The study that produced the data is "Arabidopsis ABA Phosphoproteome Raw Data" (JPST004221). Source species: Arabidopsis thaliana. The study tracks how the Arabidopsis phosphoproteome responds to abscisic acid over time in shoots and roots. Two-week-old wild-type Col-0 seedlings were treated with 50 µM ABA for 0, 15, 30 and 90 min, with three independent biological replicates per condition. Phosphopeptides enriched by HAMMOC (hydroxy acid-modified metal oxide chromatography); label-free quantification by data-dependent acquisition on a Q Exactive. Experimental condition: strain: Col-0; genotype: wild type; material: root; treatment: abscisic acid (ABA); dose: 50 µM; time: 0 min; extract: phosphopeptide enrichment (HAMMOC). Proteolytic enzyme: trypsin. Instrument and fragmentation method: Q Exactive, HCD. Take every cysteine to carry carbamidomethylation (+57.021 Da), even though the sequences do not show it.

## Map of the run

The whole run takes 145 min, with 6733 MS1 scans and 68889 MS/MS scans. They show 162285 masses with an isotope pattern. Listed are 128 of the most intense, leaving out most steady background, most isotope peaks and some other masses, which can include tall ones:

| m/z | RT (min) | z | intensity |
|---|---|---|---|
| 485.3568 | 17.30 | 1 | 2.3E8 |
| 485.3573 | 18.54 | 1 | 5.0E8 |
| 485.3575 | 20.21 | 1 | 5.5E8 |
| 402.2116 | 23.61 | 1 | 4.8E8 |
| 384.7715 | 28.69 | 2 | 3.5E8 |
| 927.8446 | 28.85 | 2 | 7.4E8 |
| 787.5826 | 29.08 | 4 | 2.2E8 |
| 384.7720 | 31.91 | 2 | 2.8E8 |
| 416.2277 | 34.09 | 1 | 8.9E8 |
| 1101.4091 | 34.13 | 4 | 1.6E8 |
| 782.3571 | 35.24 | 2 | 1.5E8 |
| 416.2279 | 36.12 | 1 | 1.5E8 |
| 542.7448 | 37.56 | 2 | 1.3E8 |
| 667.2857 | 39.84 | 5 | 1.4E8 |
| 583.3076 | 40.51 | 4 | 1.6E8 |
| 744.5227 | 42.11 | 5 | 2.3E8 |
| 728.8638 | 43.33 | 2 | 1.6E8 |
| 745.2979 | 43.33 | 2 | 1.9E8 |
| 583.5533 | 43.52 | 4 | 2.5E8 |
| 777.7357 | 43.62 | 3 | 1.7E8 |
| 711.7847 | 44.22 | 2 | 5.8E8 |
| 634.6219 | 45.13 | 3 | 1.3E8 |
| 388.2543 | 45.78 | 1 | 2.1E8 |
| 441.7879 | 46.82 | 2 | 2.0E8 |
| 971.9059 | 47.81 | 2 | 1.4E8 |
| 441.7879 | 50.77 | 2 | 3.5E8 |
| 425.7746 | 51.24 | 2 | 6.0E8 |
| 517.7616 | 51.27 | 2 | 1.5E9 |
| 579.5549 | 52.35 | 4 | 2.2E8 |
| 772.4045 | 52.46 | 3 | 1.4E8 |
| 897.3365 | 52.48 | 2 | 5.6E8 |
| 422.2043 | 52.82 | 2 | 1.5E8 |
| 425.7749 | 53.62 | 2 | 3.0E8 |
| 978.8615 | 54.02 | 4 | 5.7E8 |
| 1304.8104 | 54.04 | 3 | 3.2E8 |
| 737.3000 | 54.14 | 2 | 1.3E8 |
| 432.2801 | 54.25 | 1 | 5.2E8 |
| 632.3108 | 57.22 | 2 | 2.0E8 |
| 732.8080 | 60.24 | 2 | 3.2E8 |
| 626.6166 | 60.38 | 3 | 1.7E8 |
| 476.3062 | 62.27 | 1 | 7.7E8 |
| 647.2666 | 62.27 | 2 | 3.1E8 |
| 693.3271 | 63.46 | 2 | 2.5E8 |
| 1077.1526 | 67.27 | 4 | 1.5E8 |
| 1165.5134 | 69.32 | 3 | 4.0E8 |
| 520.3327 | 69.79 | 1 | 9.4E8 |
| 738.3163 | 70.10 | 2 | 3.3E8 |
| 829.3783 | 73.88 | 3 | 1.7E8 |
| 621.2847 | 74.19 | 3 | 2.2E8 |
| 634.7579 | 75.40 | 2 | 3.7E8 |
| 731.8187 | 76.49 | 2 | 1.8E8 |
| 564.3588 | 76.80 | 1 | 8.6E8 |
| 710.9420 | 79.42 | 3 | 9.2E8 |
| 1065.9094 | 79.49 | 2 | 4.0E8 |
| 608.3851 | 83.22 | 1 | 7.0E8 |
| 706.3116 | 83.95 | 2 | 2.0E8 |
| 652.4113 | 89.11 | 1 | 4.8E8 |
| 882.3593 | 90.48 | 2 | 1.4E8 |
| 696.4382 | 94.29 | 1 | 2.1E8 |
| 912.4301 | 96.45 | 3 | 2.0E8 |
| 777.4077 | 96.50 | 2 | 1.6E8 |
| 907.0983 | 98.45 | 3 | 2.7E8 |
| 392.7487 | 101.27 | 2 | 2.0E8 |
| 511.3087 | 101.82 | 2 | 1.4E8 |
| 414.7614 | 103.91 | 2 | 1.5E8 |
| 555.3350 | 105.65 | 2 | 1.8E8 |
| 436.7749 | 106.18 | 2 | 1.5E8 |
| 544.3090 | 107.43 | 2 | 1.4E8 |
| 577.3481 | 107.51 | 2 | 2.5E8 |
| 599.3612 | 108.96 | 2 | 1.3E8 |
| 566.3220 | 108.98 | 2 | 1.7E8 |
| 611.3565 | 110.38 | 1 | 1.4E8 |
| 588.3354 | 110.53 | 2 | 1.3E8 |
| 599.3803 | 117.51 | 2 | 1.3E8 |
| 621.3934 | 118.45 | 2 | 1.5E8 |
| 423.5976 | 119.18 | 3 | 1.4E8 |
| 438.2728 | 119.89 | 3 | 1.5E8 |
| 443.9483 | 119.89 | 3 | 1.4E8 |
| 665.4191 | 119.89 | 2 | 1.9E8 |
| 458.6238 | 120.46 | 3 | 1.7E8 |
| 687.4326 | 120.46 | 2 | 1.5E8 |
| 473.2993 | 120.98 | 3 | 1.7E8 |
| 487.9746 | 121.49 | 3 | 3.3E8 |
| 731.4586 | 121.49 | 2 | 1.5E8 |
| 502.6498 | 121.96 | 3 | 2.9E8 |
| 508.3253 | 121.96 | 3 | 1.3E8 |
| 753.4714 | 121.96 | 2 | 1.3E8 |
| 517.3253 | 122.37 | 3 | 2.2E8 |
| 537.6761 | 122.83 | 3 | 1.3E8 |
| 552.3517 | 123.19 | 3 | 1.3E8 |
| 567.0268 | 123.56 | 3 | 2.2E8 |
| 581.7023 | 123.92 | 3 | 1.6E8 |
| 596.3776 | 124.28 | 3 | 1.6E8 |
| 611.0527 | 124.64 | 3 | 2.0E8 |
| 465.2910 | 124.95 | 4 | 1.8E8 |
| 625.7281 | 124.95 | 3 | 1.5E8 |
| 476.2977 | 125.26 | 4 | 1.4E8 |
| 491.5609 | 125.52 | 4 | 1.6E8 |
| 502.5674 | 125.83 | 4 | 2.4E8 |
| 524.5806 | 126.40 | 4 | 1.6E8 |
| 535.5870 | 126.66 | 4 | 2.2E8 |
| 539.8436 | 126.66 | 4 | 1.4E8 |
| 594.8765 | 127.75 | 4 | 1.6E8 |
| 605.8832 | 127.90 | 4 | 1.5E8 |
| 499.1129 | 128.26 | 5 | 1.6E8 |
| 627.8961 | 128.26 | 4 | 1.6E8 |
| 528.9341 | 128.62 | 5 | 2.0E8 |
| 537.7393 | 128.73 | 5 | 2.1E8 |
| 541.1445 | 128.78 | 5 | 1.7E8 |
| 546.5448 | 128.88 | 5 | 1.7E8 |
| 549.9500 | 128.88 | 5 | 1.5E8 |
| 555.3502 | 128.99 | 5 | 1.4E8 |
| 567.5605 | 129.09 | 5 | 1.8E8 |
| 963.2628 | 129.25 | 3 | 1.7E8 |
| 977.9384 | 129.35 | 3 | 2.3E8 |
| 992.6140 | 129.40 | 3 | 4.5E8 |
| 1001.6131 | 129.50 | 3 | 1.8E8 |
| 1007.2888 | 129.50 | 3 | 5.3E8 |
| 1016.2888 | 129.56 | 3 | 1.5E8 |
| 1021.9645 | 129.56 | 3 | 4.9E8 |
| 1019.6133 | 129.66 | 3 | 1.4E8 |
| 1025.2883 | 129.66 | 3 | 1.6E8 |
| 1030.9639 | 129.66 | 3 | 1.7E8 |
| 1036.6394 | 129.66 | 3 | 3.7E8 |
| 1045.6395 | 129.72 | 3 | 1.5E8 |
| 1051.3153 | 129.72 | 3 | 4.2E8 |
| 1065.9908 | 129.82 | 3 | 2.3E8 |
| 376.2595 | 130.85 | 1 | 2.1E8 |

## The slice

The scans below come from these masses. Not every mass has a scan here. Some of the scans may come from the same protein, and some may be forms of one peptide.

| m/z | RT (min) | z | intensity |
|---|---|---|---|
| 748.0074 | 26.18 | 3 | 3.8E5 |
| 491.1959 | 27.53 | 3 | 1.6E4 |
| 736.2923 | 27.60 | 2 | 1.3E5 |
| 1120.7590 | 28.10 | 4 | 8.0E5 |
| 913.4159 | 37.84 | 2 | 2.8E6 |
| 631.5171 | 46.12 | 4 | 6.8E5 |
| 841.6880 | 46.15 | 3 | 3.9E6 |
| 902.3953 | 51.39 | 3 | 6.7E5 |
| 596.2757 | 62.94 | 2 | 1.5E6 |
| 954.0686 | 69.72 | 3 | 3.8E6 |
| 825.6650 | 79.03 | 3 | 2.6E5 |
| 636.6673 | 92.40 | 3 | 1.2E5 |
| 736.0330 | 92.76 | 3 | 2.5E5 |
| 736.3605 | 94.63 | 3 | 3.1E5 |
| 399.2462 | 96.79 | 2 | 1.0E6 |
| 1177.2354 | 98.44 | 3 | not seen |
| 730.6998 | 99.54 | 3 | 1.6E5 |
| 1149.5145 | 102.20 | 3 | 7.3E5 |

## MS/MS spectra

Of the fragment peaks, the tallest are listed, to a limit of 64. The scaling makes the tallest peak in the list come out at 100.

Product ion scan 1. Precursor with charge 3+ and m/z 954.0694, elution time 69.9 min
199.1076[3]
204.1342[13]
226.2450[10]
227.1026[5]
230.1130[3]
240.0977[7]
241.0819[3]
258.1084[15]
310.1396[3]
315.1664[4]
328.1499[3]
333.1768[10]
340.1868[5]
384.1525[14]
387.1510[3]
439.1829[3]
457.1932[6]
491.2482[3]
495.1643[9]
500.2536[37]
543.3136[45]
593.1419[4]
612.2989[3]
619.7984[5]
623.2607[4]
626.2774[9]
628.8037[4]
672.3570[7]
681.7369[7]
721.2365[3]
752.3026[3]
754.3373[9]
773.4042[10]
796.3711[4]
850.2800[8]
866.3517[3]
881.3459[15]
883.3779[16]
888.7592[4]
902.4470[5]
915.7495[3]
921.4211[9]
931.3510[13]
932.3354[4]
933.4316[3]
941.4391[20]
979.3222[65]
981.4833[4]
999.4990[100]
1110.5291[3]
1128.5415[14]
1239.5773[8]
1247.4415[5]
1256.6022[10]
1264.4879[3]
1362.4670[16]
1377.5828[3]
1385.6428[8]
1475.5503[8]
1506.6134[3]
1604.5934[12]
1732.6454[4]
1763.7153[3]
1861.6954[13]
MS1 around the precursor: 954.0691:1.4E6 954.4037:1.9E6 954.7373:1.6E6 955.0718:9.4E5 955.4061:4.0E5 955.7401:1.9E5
What each peak is: nothing assigned
Peptide candidates: no reliable match

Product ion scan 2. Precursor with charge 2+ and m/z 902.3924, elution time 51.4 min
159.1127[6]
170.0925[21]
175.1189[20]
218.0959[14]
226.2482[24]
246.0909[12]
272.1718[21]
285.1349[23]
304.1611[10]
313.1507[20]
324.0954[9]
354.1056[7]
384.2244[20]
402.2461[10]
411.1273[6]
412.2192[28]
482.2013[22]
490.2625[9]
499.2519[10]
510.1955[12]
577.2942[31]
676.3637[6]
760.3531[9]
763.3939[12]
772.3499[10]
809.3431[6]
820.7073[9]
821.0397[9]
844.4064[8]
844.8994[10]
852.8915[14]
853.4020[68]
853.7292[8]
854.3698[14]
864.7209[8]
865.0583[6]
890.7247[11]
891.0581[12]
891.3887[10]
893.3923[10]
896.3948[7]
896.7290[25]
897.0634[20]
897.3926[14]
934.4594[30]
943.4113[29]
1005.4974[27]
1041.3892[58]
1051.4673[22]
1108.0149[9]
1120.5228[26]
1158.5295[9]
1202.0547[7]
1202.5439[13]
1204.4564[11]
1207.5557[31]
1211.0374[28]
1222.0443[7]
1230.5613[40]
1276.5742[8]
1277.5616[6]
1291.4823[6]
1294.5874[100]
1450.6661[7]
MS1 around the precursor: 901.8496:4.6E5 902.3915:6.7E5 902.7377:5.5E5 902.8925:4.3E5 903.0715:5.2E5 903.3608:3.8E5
What each peak is: 159.1127 is a2; 175.1189 is y1; 304.1611 is y2; 313.1507 is b4-H3PO4; 324.0954 is internal VS(+79.97)G; 354.1056 is b3; 411.1273 is b4; 412.2192 is b5-H3PO4; 482.2013 is a5; 490.2625 is y4; 499.2519 is b6-H3PO4; 510.1955 is b5; 577.2942 is y5; 676.3637 is y6; 760.3531 is y16-H3PO4²⁺; 763.3939 is y7; 772.3499 is b9-H3PO4; 809.3431 is y16²⁺; 853.4020 is parent-H3PO4²⁺; 893.3923 is parent-H2O²⁺; 934.4594 is y9; 943.4113 is b11-H3PO4; 1005.4974 is y10; 1041.3892 is b11; 1120.5228 is y11; 1207.5557 is y12; 1276.5742 is y13-H2O; 1277.5616 is y13-NH3; 1294.5874 is y13; 1450.6661 is y15
Peptide candidates:
1) SVS(+79.97)GVSSDAGNSVSSVER [strong]
2) S(+79.97)VSGVSSDAGNSVSSVER [very weak]

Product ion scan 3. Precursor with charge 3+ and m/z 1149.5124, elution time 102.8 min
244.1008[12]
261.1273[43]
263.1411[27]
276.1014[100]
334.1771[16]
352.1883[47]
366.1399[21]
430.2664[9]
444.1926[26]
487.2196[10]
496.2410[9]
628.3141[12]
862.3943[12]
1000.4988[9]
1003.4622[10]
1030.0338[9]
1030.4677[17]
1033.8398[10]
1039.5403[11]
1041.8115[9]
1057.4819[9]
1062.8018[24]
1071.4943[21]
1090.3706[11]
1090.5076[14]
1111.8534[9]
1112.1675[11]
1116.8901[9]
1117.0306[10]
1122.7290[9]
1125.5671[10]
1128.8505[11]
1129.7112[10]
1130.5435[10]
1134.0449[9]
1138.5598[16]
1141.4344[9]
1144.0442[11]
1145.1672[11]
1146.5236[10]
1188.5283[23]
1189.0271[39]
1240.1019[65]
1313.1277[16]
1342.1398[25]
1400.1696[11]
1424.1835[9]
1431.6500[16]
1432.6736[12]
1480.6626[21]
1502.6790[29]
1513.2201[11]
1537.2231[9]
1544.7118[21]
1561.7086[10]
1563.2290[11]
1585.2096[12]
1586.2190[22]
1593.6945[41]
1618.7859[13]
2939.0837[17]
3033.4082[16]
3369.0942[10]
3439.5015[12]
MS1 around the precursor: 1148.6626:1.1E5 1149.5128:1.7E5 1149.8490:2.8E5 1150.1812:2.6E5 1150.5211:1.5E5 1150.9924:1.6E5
What each peak is: nothing assigned
Peptide candidates: none found

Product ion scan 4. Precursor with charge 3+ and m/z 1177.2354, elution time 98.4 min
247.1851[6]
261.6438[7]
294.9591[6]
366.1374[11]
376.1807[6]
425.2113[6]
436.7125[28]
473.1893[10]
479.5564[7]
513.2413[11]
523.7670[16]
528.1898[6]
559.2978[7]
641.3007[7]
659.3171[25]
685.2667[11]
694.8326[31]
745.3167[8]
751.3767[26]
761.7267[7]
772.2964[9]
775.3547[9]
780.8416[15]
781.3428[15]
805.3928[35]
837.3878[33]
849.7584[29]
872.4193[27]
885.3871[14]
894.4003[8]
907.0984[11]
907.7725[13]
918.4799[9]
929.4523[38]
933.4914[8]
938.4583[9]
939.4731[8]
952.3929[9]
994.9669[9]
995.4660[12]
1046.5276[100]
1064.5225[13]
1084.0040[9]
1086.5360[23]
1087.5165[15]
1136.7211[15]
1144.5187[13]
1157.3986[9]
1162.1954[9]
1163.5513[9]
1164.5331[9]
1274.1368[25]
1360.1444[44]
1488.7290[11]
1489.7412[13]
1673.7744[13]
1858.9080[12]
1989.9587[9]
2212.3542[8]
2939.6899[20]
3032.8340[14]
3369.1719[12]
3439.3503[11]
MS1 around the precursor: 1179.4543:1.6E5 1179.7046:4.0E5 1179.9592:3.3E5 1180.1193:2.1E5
What each peak is: 513.2413 is b4; 559.2978 is y4; 641.3007 is b5; 872.4193 is y15-NH3²⁺; 929.4523 is y16²⁺; 933.4914 is y7; 994.9669 is y17²⁺; 995.4660 is y17²⁺ 13C; 1064.5225 is y8; 1488.7290 is y12; 1489.7412 is y12 13C
Peptide candidates:
1) QQQQQQQQQFLQMPGQSPQAQMNIFQQQR [strong]

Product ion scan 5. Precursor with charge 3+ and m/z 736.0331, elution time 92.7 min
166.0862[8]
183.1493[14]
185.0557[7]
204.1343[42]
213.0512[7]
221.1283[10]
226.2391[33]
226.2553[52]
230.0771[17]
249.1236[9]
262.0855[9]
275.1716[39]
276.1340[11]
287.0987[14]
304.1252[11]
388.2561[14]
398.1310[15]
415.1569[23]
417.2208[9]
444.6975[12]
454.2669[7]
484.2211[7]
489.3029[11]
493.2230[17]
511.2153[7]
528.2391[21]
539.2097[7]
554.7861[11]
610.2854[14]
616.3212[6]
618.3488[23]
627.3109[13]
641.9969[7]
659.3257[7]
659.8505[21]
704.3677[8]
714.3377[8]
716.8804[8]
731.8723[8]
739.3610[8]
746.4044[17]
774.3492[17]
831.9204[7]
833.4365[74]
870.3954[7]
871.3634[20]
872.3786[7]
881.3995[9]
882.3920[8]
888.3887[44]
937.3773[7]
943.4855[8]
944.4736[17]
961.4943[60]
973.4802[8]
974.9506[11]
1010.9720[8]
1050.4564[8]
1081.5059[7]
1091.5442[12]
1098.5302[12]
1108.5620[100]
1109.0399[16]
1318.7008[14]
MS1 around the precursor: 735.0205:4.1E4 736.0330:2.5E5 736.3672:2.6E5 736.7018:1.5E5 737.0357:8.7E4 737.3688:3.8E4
What each peak is: 204.1343 is y2; 213.0512 is b2-NH3; 230.0771 is b2; 262.0855 is internal M(+15.99)N; 275.1716 is y3; 276.1340 is internal FQ; 287.0987 is b3; 388.2561 is y4; 398.1310 is b4-NH3; 415.1569 is b4; 417.2208 is y8²⁺; 489.3029 is y5; 511.2153 is b5-NH3; 528.2391 is b5; 554.7861 is y10²⁺; 610.2854 is b6-NH3; 618.3488 is y6; 627.3109 is b6; 659.8505 is y12²⁺; 716.8804 is y13²⁺; 746.4044 is y7; 774.3492 is b7; 833.4365 is y8; 871.3634 is b8-NH3; 888.3887 is b8; 943.4855 is y9-H2O; 944.4736 is y9-NH3; 961.4943 is y9; 1081.5059 is b10-NH3; 1091.5442 is y10-NH3; 1098.5302 is b10; 1108.5620 is y10; 1318.7008 is y12
Peptide candidates:
1) DNGQIVM(+15.99)NPLFQSQETIAGK [very strong]

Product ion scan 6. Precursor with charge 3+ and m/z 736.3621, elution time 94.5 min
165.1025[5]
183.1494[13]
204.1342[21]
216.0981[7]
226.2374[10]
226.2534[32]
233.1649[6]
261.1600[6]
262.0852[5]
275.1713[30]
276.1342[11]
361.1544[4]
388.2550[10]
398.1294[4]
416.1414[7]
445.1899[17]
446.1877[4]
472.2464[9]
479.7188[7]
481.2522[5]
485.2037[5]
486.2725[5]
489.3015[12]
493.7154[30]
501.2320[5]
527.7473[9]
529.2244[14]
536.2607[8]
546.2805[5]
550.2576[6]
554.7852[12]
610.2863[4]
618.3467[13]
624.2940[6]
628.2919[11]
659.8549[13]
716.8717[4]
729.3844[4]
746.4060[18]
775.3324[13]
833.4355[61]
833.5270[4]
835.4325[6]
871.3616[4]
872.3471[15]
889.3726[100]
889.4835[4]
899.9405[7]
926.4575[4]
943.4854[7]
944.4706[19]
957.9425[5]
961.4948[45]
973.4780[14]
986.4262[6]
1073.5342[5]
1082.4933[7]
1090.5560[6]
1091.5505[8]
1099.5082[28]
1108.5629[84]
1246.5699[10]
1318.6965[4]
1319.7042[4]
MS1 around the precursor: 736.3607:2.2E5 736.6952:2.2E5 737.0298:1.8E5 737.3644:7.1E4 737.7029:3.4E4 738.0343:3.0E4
Against scan 5, this peptide measures about 0.99 Da heavier. Shared peaks include that scan's y7, y8, y9, y10, y10²⁺, y12, y12²⁺ and y13²⁺. Shifted by that mass: that scan's b4 to 416.1414, b5 to 529.2244, b6 to 628.2919, b7 to 775.3324, b8 to 889.3726.
What each peak is: 204.1342 is y2; 216.0981 is internal QS; 233.1649 is internal LF-CO; 261.1600 is internal LF; 262.0852 is internal M(+15.99)N; 275.1713 is y3; 276.1342 is internal FQ; 361.1544 is internal VM(+15.99)N; 388.2550 is y4; 398.1294 is b4-H2O; 416.1414 is b4; 446.1877 is internal SQET; 472.2464 is y9-H2O²⁺; 481.2522 is y9²⁺; 486.2725 is internal PLFQ; 489.3015 is y5; 501.2320 is a5; 529.2244 is b5; 554.7852 is y10²⁺; 610.2863 is b6-H2O; 618.3467 is y6; 628.2919 is b6; 659.8549 is y12²⁺; 716.8717 is y13²⁺; 729.3844 is y7-NH3; 746.4060 is y7; 775.3324 is b7; 833.4355 is y8; 871.3616 is b8-H2O; 872.3471 is b8-NH3; 889.3726 is b8; 943.4854 is y9-H2O; 944.4706 is y9-NH3; 961.4948 is y9; 986.4262 is b9; 1082.4933 is b10-NH3; 1090.5560 is y10-H2O; 1091.5505 is y10-H2O 13C; 1099.5082 is b10; 1108.5629 is y10; 1246.5699 is b11; 1318.6965 is y12; 1319.7042 is y12 13C
Peptide candidates:
1) DN(+0.98)GQIVM(+15.99)NPLFQSQETIAGK [strong]

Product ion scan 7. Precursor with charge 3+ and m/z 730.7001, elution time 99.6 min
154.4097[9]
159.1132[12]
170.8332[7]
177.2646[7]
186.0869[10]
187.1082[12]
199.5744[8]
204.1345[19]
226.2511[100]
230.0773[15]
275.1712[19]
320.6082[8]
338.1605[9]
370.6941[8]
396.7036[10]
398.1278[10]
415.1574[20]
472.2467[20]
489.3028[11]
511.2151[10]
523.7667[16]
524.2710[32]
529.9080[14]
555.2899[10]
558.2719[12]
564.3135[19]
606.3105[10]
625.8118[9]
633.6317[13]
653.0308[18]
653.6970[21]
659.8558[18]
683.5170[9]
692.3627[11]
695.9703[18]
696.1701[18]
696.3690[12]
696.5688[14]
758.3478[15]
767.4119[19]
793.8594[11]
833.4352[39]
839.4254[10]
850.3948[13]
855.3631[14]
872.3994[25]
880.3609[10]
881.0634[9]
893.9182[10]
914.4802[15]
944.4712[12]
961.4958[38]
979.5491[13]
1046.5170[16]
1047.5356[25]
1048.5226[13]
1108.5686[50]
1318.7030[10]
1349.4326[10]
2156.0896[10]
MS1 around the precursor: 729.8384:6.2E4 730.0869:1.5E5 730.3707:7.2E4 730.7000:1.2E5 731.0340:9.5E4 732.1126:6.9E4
Against scan 5, the neutral mass is about 16.00 Da lighter. Recurring here: that scan's y2, y3, y5, y8, y9, y10, y12 and y12²⁺. Moved by the same mass: that scan's b7 to 758.3478, b8 to 872.3994.
What each peak is: 187.1082 is y2-NH3; 204.1345 is y2; 230.0773 is b2; 275.1712 is y3; 398.1278 is b4-NH3; 415.1574 is b4; 472.2467 is y9-H2O²⁺; 489.3028 is y5; 511.2151 is b5-NH3; 659.8558 is y12²⁺; 692.3627 is y19³⁺; 758.3478 is b7; 833.4352 is y8; 855.3631 is b8-NH3; 872.3994 is b8; 944.4712 is y9-NH3; 961.4958 is y9; 1108.5686 is y10; 1318.7030 is y12
Peptide candidates:
1) DNGQIVMNPLFQSQETIAGK [very strong]

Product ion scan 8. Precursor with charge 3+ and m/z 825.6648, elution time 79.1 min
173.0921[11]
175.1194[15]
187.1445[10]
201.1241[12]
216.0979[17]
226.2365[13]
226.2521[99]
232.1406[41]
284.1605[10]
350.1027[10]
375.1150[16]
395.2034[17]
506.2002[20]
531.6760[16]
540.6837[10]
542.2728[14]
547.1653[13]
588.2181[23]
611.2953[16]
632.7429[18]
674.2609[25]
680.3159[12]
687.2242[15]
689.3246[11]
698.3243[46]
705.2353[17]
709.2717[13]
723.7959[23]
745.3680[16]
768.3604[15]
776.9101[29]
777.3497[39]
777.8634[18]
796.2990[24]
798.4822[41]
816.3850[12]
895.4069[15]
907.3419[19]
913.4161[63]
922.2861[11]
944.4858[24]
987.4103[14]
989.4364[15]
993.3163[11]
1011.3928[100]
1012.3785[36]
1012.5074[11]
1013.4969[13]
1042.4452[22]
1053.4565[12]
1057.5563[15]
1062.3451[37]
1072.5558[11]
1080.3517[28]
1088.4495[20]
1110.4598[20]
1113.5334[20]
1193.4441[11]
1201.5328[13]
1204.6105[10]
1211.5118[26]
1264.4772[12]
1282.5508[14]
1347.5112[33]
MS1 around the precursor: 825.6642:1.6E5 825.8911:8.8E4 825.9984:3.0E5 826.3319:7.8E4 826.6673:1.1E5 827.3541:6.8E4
What each peak is: 173.0921 is internal AT; 175.1194 is y1; 201.1241 is internal SL; 216.0979 is internal SQ; 232.1406 is y2; 375.1150 is b4; 395.2034 is y3; 506.2002 is y8²⁺; 542.2728 is y4; 547.1653 is b6; 611.2953 is y5-H3PO4; 687.2242 is b8-H2O; 698.3243 is y12²⁺; 705.2353 is b8; 709.2717 is y5; 777.3497 is y14²⁺; 796.2990 is y6; 907.3419 is y7-NH3; 913.4161 is y8-H3PO4; 922.2861 is b10; 993.3163 is b11; 1011.3928 is y8; 1062.3451 is b12-H2O; 1080.3517 is b12; 1110.4598 is y9; 1113.5334 is y10-H3PO4; 1193.4441 is b13; 1211.5118 is y10; 1264.4772 is b14; 1282.5508 is y11; 1347.5112 is b15-H2O
Peptide candidates:
1) DGSDGDSAGCASLATVSQSS(+79.97)FYGR [very strong]

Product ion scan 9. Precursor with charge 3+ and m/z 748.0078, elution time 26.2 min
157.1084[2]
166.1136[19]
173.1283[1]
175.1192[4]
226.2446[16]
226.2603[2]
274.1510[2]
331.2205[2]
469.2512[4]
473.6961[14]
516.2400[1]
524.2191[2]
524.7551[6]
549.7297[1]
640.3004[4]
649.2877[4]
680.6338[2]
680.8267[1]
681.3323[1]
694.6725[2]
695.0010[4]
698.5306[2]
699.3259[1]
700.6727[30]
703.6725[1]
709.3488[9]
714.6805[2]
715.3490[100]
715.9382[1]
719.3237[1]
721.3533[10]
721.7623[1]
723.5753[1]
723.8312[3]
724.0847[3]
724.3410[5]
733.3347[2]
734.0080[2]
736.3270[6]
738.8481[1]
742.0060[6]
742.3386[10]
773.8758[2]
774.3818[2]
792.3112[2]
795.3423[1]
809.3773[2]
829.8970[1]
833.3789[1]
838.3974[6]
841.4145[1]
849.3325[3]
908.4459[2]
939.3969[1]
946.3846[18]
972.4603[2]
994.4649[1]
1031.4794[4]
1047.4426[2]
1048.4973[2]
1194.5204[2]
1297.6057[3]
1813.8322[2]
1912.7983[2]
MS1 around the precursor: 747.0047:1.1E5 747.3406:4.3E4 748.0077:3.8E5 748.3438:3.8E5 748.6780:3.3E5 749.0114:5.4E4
What each peak is: 157.1084 is y1-H2O; 166.1136 is y2²⁺; 175.1192 is y1; 274.1510 is y4²⁺; 331.2205 is y2; 469.2512 is b4-H3PO4; 516.2400 is y9-NH3²⁺; 524.7551 is y9²⁺; 680.8267 is y13²⁺; 681.3323 is y13²⁺ 13C; 715.3490 is parent-H3PO4³⁺; 724.3410 is y14²⁺; 742.0060 is parent-H2O³⁺; 742.3386 is parent-NH3³⁺; 773.8758 is y15²⁺; 774.3818 is y15²⁺ 13C; 795.3423 is b6; 833.3789 is y7-NH3; 838.3974 is y16²⁺; 841.4145 is b8-H3PO4; 939.3969 is b8; 994.4649 is y19-H3PO4²⁺; 1031.4794 is y9-NH3; 1048.4973 is y9; 1194.5204 is b11; 1813.8322 is b18-H3PO4
Peptide candidates:
1) RQTT(+79.97)EVSGPSAPTSSETDRR [moderate]
2) RQT(+79.97)TEVSGPSAPTSSETDRR [very weak]

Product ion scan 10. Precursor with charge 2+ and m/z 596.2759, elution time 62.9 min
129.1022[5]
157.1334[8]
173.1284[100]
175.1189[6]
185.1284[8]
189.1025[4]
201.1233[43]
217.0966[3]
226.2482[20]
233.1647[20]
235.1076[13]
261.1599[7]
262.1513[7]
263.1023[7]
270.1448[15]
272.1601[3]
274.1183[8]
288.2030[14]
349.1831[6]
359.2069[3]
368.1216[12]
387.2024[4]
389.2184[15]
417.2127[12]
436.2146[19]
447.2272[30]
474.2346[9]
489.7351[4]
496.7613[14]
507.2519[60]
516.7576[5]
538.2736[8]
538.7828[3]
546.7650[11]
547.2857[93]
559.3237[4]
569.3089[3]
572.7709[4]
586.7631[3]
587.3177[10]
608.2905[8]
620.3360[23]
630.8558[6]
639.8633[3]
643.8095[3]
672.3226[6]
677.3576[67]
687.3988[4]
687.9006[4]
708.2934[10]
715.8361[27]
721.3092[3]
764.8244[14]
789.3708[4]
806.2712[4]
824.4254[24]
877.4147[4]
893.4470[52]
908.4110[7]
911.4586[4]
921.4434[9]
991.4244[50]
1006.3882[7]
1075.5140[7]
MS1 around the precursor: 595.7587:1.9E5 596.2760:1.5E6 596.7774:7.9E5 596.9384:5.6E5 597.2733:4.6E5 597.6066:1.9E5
What each peak is: 157.1334 is internal IA-CO; 173.1284 is a2; 175.1189 is y1; 185.1284 is internal IA; 201.1233 is b2; 262.1513 is y2; 270.1448 is b3-H3PO4; 272.1601 is internal IAS; 349.1831 is y3; 368.1216 is b3; 389.2184 is internal FGIA; 417.2127 is b4-H3PO4; 436.2146 is y4; 447.2272 is y9-H3PO4²⁺; 474.2346 is b5-H3PO4; 496.7613 is y10-H3PO4²⁺; 507.2519 is y5; 547.2857 is parent-H3PO4²⁺; 587.3177 is b6-H3PO4; 620.3360 is y6; 677.3576 is y7; 824.4254 is y8; 893.4470 is y9-H3PO4; 991.4244 is y9
Peptide candidates:
1) TVS(+79.97)FGIASSSR [very strong]

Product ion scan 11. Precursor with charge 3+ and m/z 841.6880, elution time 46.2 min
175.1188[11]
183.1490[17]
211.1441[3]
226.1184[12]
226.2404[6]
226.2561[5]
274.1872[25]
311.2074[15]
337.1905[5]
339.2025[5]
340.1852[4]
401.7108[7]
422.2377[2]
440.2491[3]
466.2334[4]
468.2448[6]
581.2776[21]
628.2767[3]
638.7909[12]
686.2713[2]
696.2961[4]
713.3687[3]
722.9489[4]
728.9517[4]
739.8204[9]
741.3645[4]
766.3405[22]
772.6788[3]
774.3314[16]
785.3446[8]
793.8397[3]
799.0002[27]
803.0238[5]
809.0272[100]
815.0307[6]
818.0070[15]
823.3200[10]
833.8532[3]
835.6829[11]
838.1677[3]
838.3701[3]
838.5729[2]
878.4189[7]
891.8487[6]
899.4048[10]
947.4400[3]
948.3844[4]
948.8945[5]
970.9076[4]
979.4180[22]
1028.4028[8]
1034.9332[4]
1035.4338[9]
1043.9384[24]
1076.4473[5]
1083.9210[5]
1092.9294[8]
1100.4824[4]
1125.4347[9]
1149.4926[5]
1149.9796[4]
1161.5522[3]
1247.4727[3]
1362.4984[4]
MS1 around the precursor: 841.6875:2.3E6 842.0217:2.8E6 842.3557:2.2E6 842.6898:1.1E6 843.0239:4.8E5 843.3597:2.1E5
What each peak is: 175.1188 is y1; 183.1490 is internal PI-CO; 211.1441 is internal PI; 226.1184 is b3; 274.1872 is y2; 311.2074 is a4; 337.1905 is y5²⁺; 339.2025 is b4; 340.1852 is internal PIE; 401.7108 is y6²⁺; 440.2491 is a5; 466.2334 is y7²⁺; 468.2448 is b5; 581.2776 is y9²⁺; 628.2767 is b6; 638.7909 is y10²⁺; 713.3687 is a7; 739.8204 is y12²⁺; 741.3645 is b7; 774.3314 is y13-H3PO4²⁺; 799.0002 is y19³⁺; 809.0272 is parent-H3PO4³⁺; 818.0070 is y20³⁺; 823.3200 is y13²⁺; 835.6829 is parent-H2O³⁺; 878.4189 is b8; 891.8487 is y14²⁺; 899.4048 is y15-H3PO4²⁺; 947.4400 is b9-H3PO4; 948.3844 is y15²⁺; 948.8945 is y15²⁺ 13C; 979.4180 is y16-H3PO4²⁺; 1028.4028 is y16²⁺; 1043.9384 is y17-H3PO4²⁺; 1076.4473 is b19-H3PO4²⁺; 1083.9210 is y17-H2O²⁺; 1092.9294 is y17²⁺; 1100.4824 is y18-H3PO4²⁺; 1125.4347 is b19²⁺; 1161.5522 is y9; 1247.4727 is b11; 1362.4984 is b12
Peptide candidates:
1) AGPIECLHS(+79.97)SDDTEEERNEVR [strong]
2) AGPIECLHSS(+79.97)DDTEEERNEVR [very weak]

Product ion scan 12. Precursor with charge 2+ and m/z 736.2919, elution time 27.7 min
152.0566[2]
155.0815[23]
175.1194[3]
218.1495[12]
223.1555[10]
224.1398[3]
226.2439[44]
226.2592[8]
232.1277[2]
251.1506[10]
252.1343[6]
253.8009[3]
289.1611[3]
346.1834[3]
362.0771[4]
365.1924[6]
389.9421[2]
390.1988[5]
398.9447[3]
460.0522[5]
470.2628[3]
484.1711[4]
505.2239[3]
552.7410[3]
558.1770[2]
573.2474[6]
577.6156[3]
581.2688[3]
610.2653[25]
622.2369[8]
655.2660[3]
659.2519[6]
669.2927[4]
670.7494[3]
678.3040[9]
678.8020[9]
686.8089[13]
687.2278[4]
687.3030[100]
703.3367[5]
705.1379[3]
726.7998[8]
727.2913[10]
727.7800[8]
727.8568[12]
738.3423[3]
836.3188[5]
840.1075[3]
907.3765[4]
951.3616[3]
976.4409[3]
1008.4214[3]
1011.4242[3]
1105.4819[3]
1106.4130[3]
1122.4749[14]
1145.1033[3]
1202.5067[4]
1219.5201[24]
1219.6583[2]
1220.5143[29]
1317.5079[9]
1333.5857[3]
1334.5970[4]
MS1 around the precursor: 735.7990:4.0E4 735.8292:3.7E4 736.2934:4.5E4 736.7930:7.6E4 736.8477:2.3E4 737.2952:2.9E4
What each peak is: 155.0815 is b2; 175.1194 is y1; 224.1398 is a3; 252.1343 is b3; 289.1611 is y2; 610.2653 is y11-H3PO4²⁺; 659.2519 is y11²⁺; 687.3030 is parent-H3PO4²⁺; 727.2913 is parent-H2O²⁺; 727.7800 is parent-NH3²⁺; 738.3423 is y6-H3PO4; 836.3188 is y6; 951.3616 is y7; 1122.4749 is y10-H3PO4; 1219.5201 is y11-H3PO4; 1220.5143 is y11-H3PO4 13C; 1317.5079 is y11
Peptide candidates:
1) GPPPGDDHWGS(+79.97)NR [very strong]

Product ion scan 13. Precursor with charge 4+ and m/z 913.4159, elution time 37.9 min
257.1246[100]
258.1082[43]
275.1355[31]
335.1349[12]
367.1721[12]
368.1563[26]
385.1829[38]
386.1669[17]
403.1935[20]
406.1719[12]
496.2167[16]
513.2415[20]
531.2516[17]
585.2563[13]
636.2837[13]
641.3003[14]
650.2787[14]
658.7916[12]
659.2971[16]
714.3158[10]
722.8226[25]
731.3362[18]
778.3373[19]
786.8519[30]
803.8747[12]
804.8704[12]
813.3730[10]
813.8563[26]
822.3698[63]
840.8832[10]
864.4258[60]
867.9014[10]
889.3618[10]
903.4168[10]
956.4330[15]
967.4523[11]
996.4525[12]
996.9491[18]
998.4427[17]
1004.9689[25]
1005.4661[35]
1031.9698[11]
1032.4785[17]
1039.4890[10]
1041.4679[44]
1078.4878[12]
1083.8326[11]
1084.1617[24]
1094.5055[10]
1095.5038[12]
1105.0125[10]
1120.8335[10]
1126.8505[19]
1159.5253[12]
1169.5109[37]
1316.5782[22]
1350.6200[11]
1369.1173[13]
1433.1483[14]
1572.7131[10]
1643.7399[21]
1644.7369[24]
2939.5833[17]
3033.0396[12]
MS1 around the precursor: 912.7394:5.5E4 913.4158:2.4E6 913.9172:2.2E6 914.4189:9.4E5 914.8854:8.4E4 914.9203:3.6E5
What each peak is: 257.1246 is b2; 367.1721 is b3-H2O; 368.1563 is b3-NH3; 385.1829 is b3; 496.2167 is b4-NH3; 513.2415 is b4; 641.3003 is b5
Peptide candidates:
1) QQQQQQQQQFLQM(+15.99)PGQS(+79.97)PQAQM(+15.99)NIFHQQR [weak]

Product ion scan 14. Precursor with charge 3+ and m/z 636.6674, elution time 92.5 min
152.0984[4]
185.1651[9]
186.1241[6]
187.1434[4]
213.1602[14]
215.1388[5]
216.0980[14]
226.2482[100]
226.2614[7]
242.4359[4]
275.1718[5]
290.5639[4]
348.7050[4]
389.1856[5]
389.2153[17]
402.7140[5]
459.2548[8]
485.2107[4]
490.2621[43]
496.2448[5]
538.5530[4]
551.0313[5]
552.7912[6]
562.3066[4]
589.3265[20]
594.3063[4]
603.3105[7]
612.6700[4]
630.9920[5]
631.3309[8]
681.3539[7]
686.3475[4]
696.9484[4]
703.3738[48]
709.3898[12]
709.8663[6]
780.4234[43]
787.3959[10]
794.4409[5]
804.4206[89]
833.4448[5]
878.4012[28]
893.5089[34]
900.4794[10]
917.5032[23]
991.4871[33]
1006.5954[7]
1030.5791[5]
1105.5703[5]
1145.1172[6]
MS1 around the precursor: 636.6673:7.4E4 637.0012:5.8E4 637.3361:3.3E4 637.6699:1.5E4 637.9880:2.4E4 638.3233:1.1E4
What each peak is: 389.1856 is b6²⁺; 389.2153 is b3; 402.7140 is y7²⁺; 459.2548 is y8²⁺; 496.2448 is b8²⁺; 552.7912 is b9²⁺; 630.9920 is parent-NH3³⁺; 631.3309 is parent-NH3³⁺ 13C; 780.4234 is b13²⁺; 787.3959 is y7-NH3; 804.4206 is y7; 878.4012 is b7; 900.4794 is y8-NH3; 917.5032 is y8; 991.4871 is b8; 1030.5791 is y9
Peptide candidates:
1) YKPCDLTLILADRSSR [very weak]

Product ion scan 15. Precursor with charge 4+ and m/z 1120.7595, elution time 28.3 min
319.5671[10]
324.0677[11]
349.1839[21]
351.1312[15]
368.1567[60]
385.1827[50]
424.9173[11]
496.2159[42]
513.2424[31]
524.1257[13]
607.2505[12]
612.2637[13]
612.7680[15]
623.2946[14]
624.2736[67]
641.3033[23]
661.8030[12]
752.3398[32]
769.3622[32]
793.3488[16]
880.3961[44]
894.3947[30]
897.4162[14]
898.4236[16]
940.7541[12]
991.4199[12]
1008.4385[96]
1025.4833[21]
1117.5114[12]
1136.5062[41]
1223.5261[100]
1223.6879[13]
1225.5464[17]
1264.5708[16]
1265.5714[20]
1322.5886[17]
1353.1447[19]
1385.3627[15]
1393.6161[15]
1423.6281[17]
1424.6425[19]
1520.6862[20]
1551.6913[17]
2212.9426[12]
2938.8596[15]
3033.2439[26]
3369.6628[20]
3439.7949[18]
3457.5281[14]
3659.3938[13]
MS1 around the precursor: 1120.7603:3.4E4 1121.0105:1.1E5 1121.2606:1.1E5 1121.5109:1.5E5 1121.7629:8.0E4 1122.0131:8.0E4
What each peak is: 349.1839 is y3; 351.1312 is b3-NH3; 368.1567 is b3; 385.1827 is internal QQQ; 496.2159 is b4; 513.2424 is internal QQQQ; 607.2505 is b5-NH3; 612.2637 is y11²⁺; 612.7680 is y11²⁺ 13C; 624.2736 is b5; 661.8030 is y12²⁺; 752.3398 is b6; 793.3488 is y7; 880.3961 is b7; 894.3947 is y8; 991.4199 is b8-NH3; 1008.4385 is b8; 1136.5062 is b9; 1223.5261 is y11; 1264.5708 is b10; 1265.5714 is b10 13C; 1322.5886 is y12; 1423.6281 is y13; 1424.6425 is y13 13C; 1520.6862 is b12; 1551.6913 is y14
Peptide candidates:
1) (-17.03)-QQQQQQQQQQQQQQQQQQQQQQQQTVSQNTNSDQSSR [strong]

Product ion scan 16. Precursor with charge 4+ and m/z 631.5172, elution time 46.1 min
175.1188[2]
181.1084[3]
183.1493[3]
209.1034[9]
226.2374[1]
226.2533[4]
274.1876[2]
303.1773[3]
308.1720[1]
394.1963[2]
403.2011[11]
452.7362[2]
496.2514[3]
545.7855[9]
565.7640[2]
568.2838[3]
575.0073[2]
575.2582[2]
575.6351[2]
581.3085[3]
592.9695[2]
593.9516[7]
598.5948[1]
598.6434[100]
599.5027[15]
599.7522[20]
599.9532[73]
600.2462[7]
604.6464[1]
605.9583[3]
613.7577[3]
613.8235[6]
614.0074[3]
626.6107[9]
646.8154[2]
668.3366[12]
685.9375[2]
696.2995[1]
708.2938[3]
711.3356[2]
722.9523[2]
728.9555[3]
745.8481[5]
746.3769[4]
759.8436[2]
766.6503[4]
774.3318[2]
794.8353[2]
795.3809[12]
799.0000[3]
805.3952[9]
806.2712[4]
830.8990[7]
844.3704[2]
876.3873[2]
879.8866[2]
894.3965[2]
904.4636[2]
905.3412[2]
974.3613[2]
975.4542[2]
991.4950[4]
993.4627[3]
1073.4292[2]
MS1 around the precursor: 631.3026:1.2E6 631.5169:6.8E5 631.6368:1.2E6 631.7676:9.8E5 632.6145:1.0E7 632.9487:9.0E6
What each peak is: 175.1188 is y1; 274.1876 is y2; 575.2582 is b11-H3PO4²⁺; 599.5027 is y19⁴⁺; 599.7522 is y19⁴⁺ 13C; 613.7577 is y20⁴⁺; 614.0074 is y20⁴⁺ 13C; 685.9375 is y16³⁺; 696.2995 is y11²⁺; 728.9555 is y17³⁺; 766.6503 is y18³⁺; 774.3318 is y13-H3PO4²⁺; 799.0000 is y19³⁺
Peptide candidates:
1) AGPIECLHSS(+79.97)DDTEEERNEVR [weak]
2) AGPIECLHS(+79.97)SDDTEEERNEVR [weak]

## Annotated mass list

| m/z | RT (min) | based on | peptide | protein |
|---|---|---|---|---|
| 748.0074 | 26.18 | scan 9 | RQTT(+79.97)EVSGPSAPTSSETDRR (site uncertain) | TIF3A1 |
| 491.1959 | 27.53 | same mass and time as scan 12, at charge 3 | GPPPGDDHWGS(+79.97)NR | TIF3A1 |
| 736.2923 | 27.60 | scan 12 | GPPPGDDHWGS(+79.97)NR | TIF3A1 |
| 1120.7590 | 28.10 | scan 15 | (-17.03)-QQQQQQQQQQQQQQQQQQQQQQQQTVSQNTNSDQSSR | SEU |
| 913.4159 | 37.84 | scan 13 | QQQQQQQQQFLQM(+15.99)PGQS(+79.97)PQAQM(+15.99)NIFHQQR (uncertain) | a variant or close relative of SEU, if the peptide is right |
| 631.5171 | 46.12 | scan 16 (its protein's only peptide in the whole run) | AGPIECLHSS(+79.97)DDTEEERNEVR (site uncertain) | RPS3 (rests on one peptide) |
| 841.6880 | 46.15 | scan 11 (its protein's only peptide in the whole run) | AGPIECLHS(+79.97)SDDTEEERNEVR (site uncertain) | RPS3 (rests on one peptide) |
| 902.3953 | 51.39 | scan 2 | SVS(+79.97)GVSSDAGNSVSSVER (site uncertain) | FBL15 |
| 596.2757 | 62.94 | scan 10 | TVS(+79.97)FGIASSSR | FBL15 |
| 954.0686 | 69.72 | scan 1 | no label | - |
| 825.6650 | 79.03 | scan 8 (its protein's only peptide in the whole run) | DGSDGDSAGCASLATVSQSS(+79.97)FYGR | CRK2 (rests on one peptide) |
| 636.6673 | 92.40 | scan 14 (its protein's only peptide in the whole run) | YKPCDLTLILADRSSR (only a guess) | RNA-directed DNA polymerase (A0A178UGC1), if the peptide is right (rests on one peptide) |
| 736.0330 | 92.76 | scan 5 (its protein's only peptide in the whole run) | DNGQIVM(+15.99)NPLFQSQETIAGK | VPS26A (rests on one peptide) |
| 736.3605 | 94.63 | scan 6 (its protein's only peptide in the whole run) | DN(+0.98)GQIVM(+15.99)NPLFQSQETIAGK | VPS26A (rests on one peptide) |
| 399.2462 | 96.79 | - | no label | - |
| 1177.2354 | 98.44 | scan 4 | QQQQQQQQQFLQMPGQSPQAQMNIFQQQR | SEU |
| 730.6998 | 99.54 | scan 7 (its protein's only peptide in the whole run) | DNGQIVMNPLFQSQETIAGK | VPS26A (rests on one peptide) |
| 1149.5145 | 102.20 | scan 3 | no label | - |

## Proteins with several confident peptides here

- Scans 2 and 10: 2 peptides of F-box/LRR-repeat protein 15 (FBL15, Q9SMY8). These scans cover residues 127-155 of its 990 residues.
- Scans 4 and 15: 2 peptides of Transcriptional corepressor SEUSS (SEU, Q8W234). These scans cover residues 234-262 and 590-626 of its 877 residues. Scan 13 may belong here too.
- Scans 9 and 12: 2 peptides of Eukaryotic translation initiation factor 3 subunit A (TIF3A1, Q9LD55). These scans cover residues 902-921 and 925-937 of its 987 residues.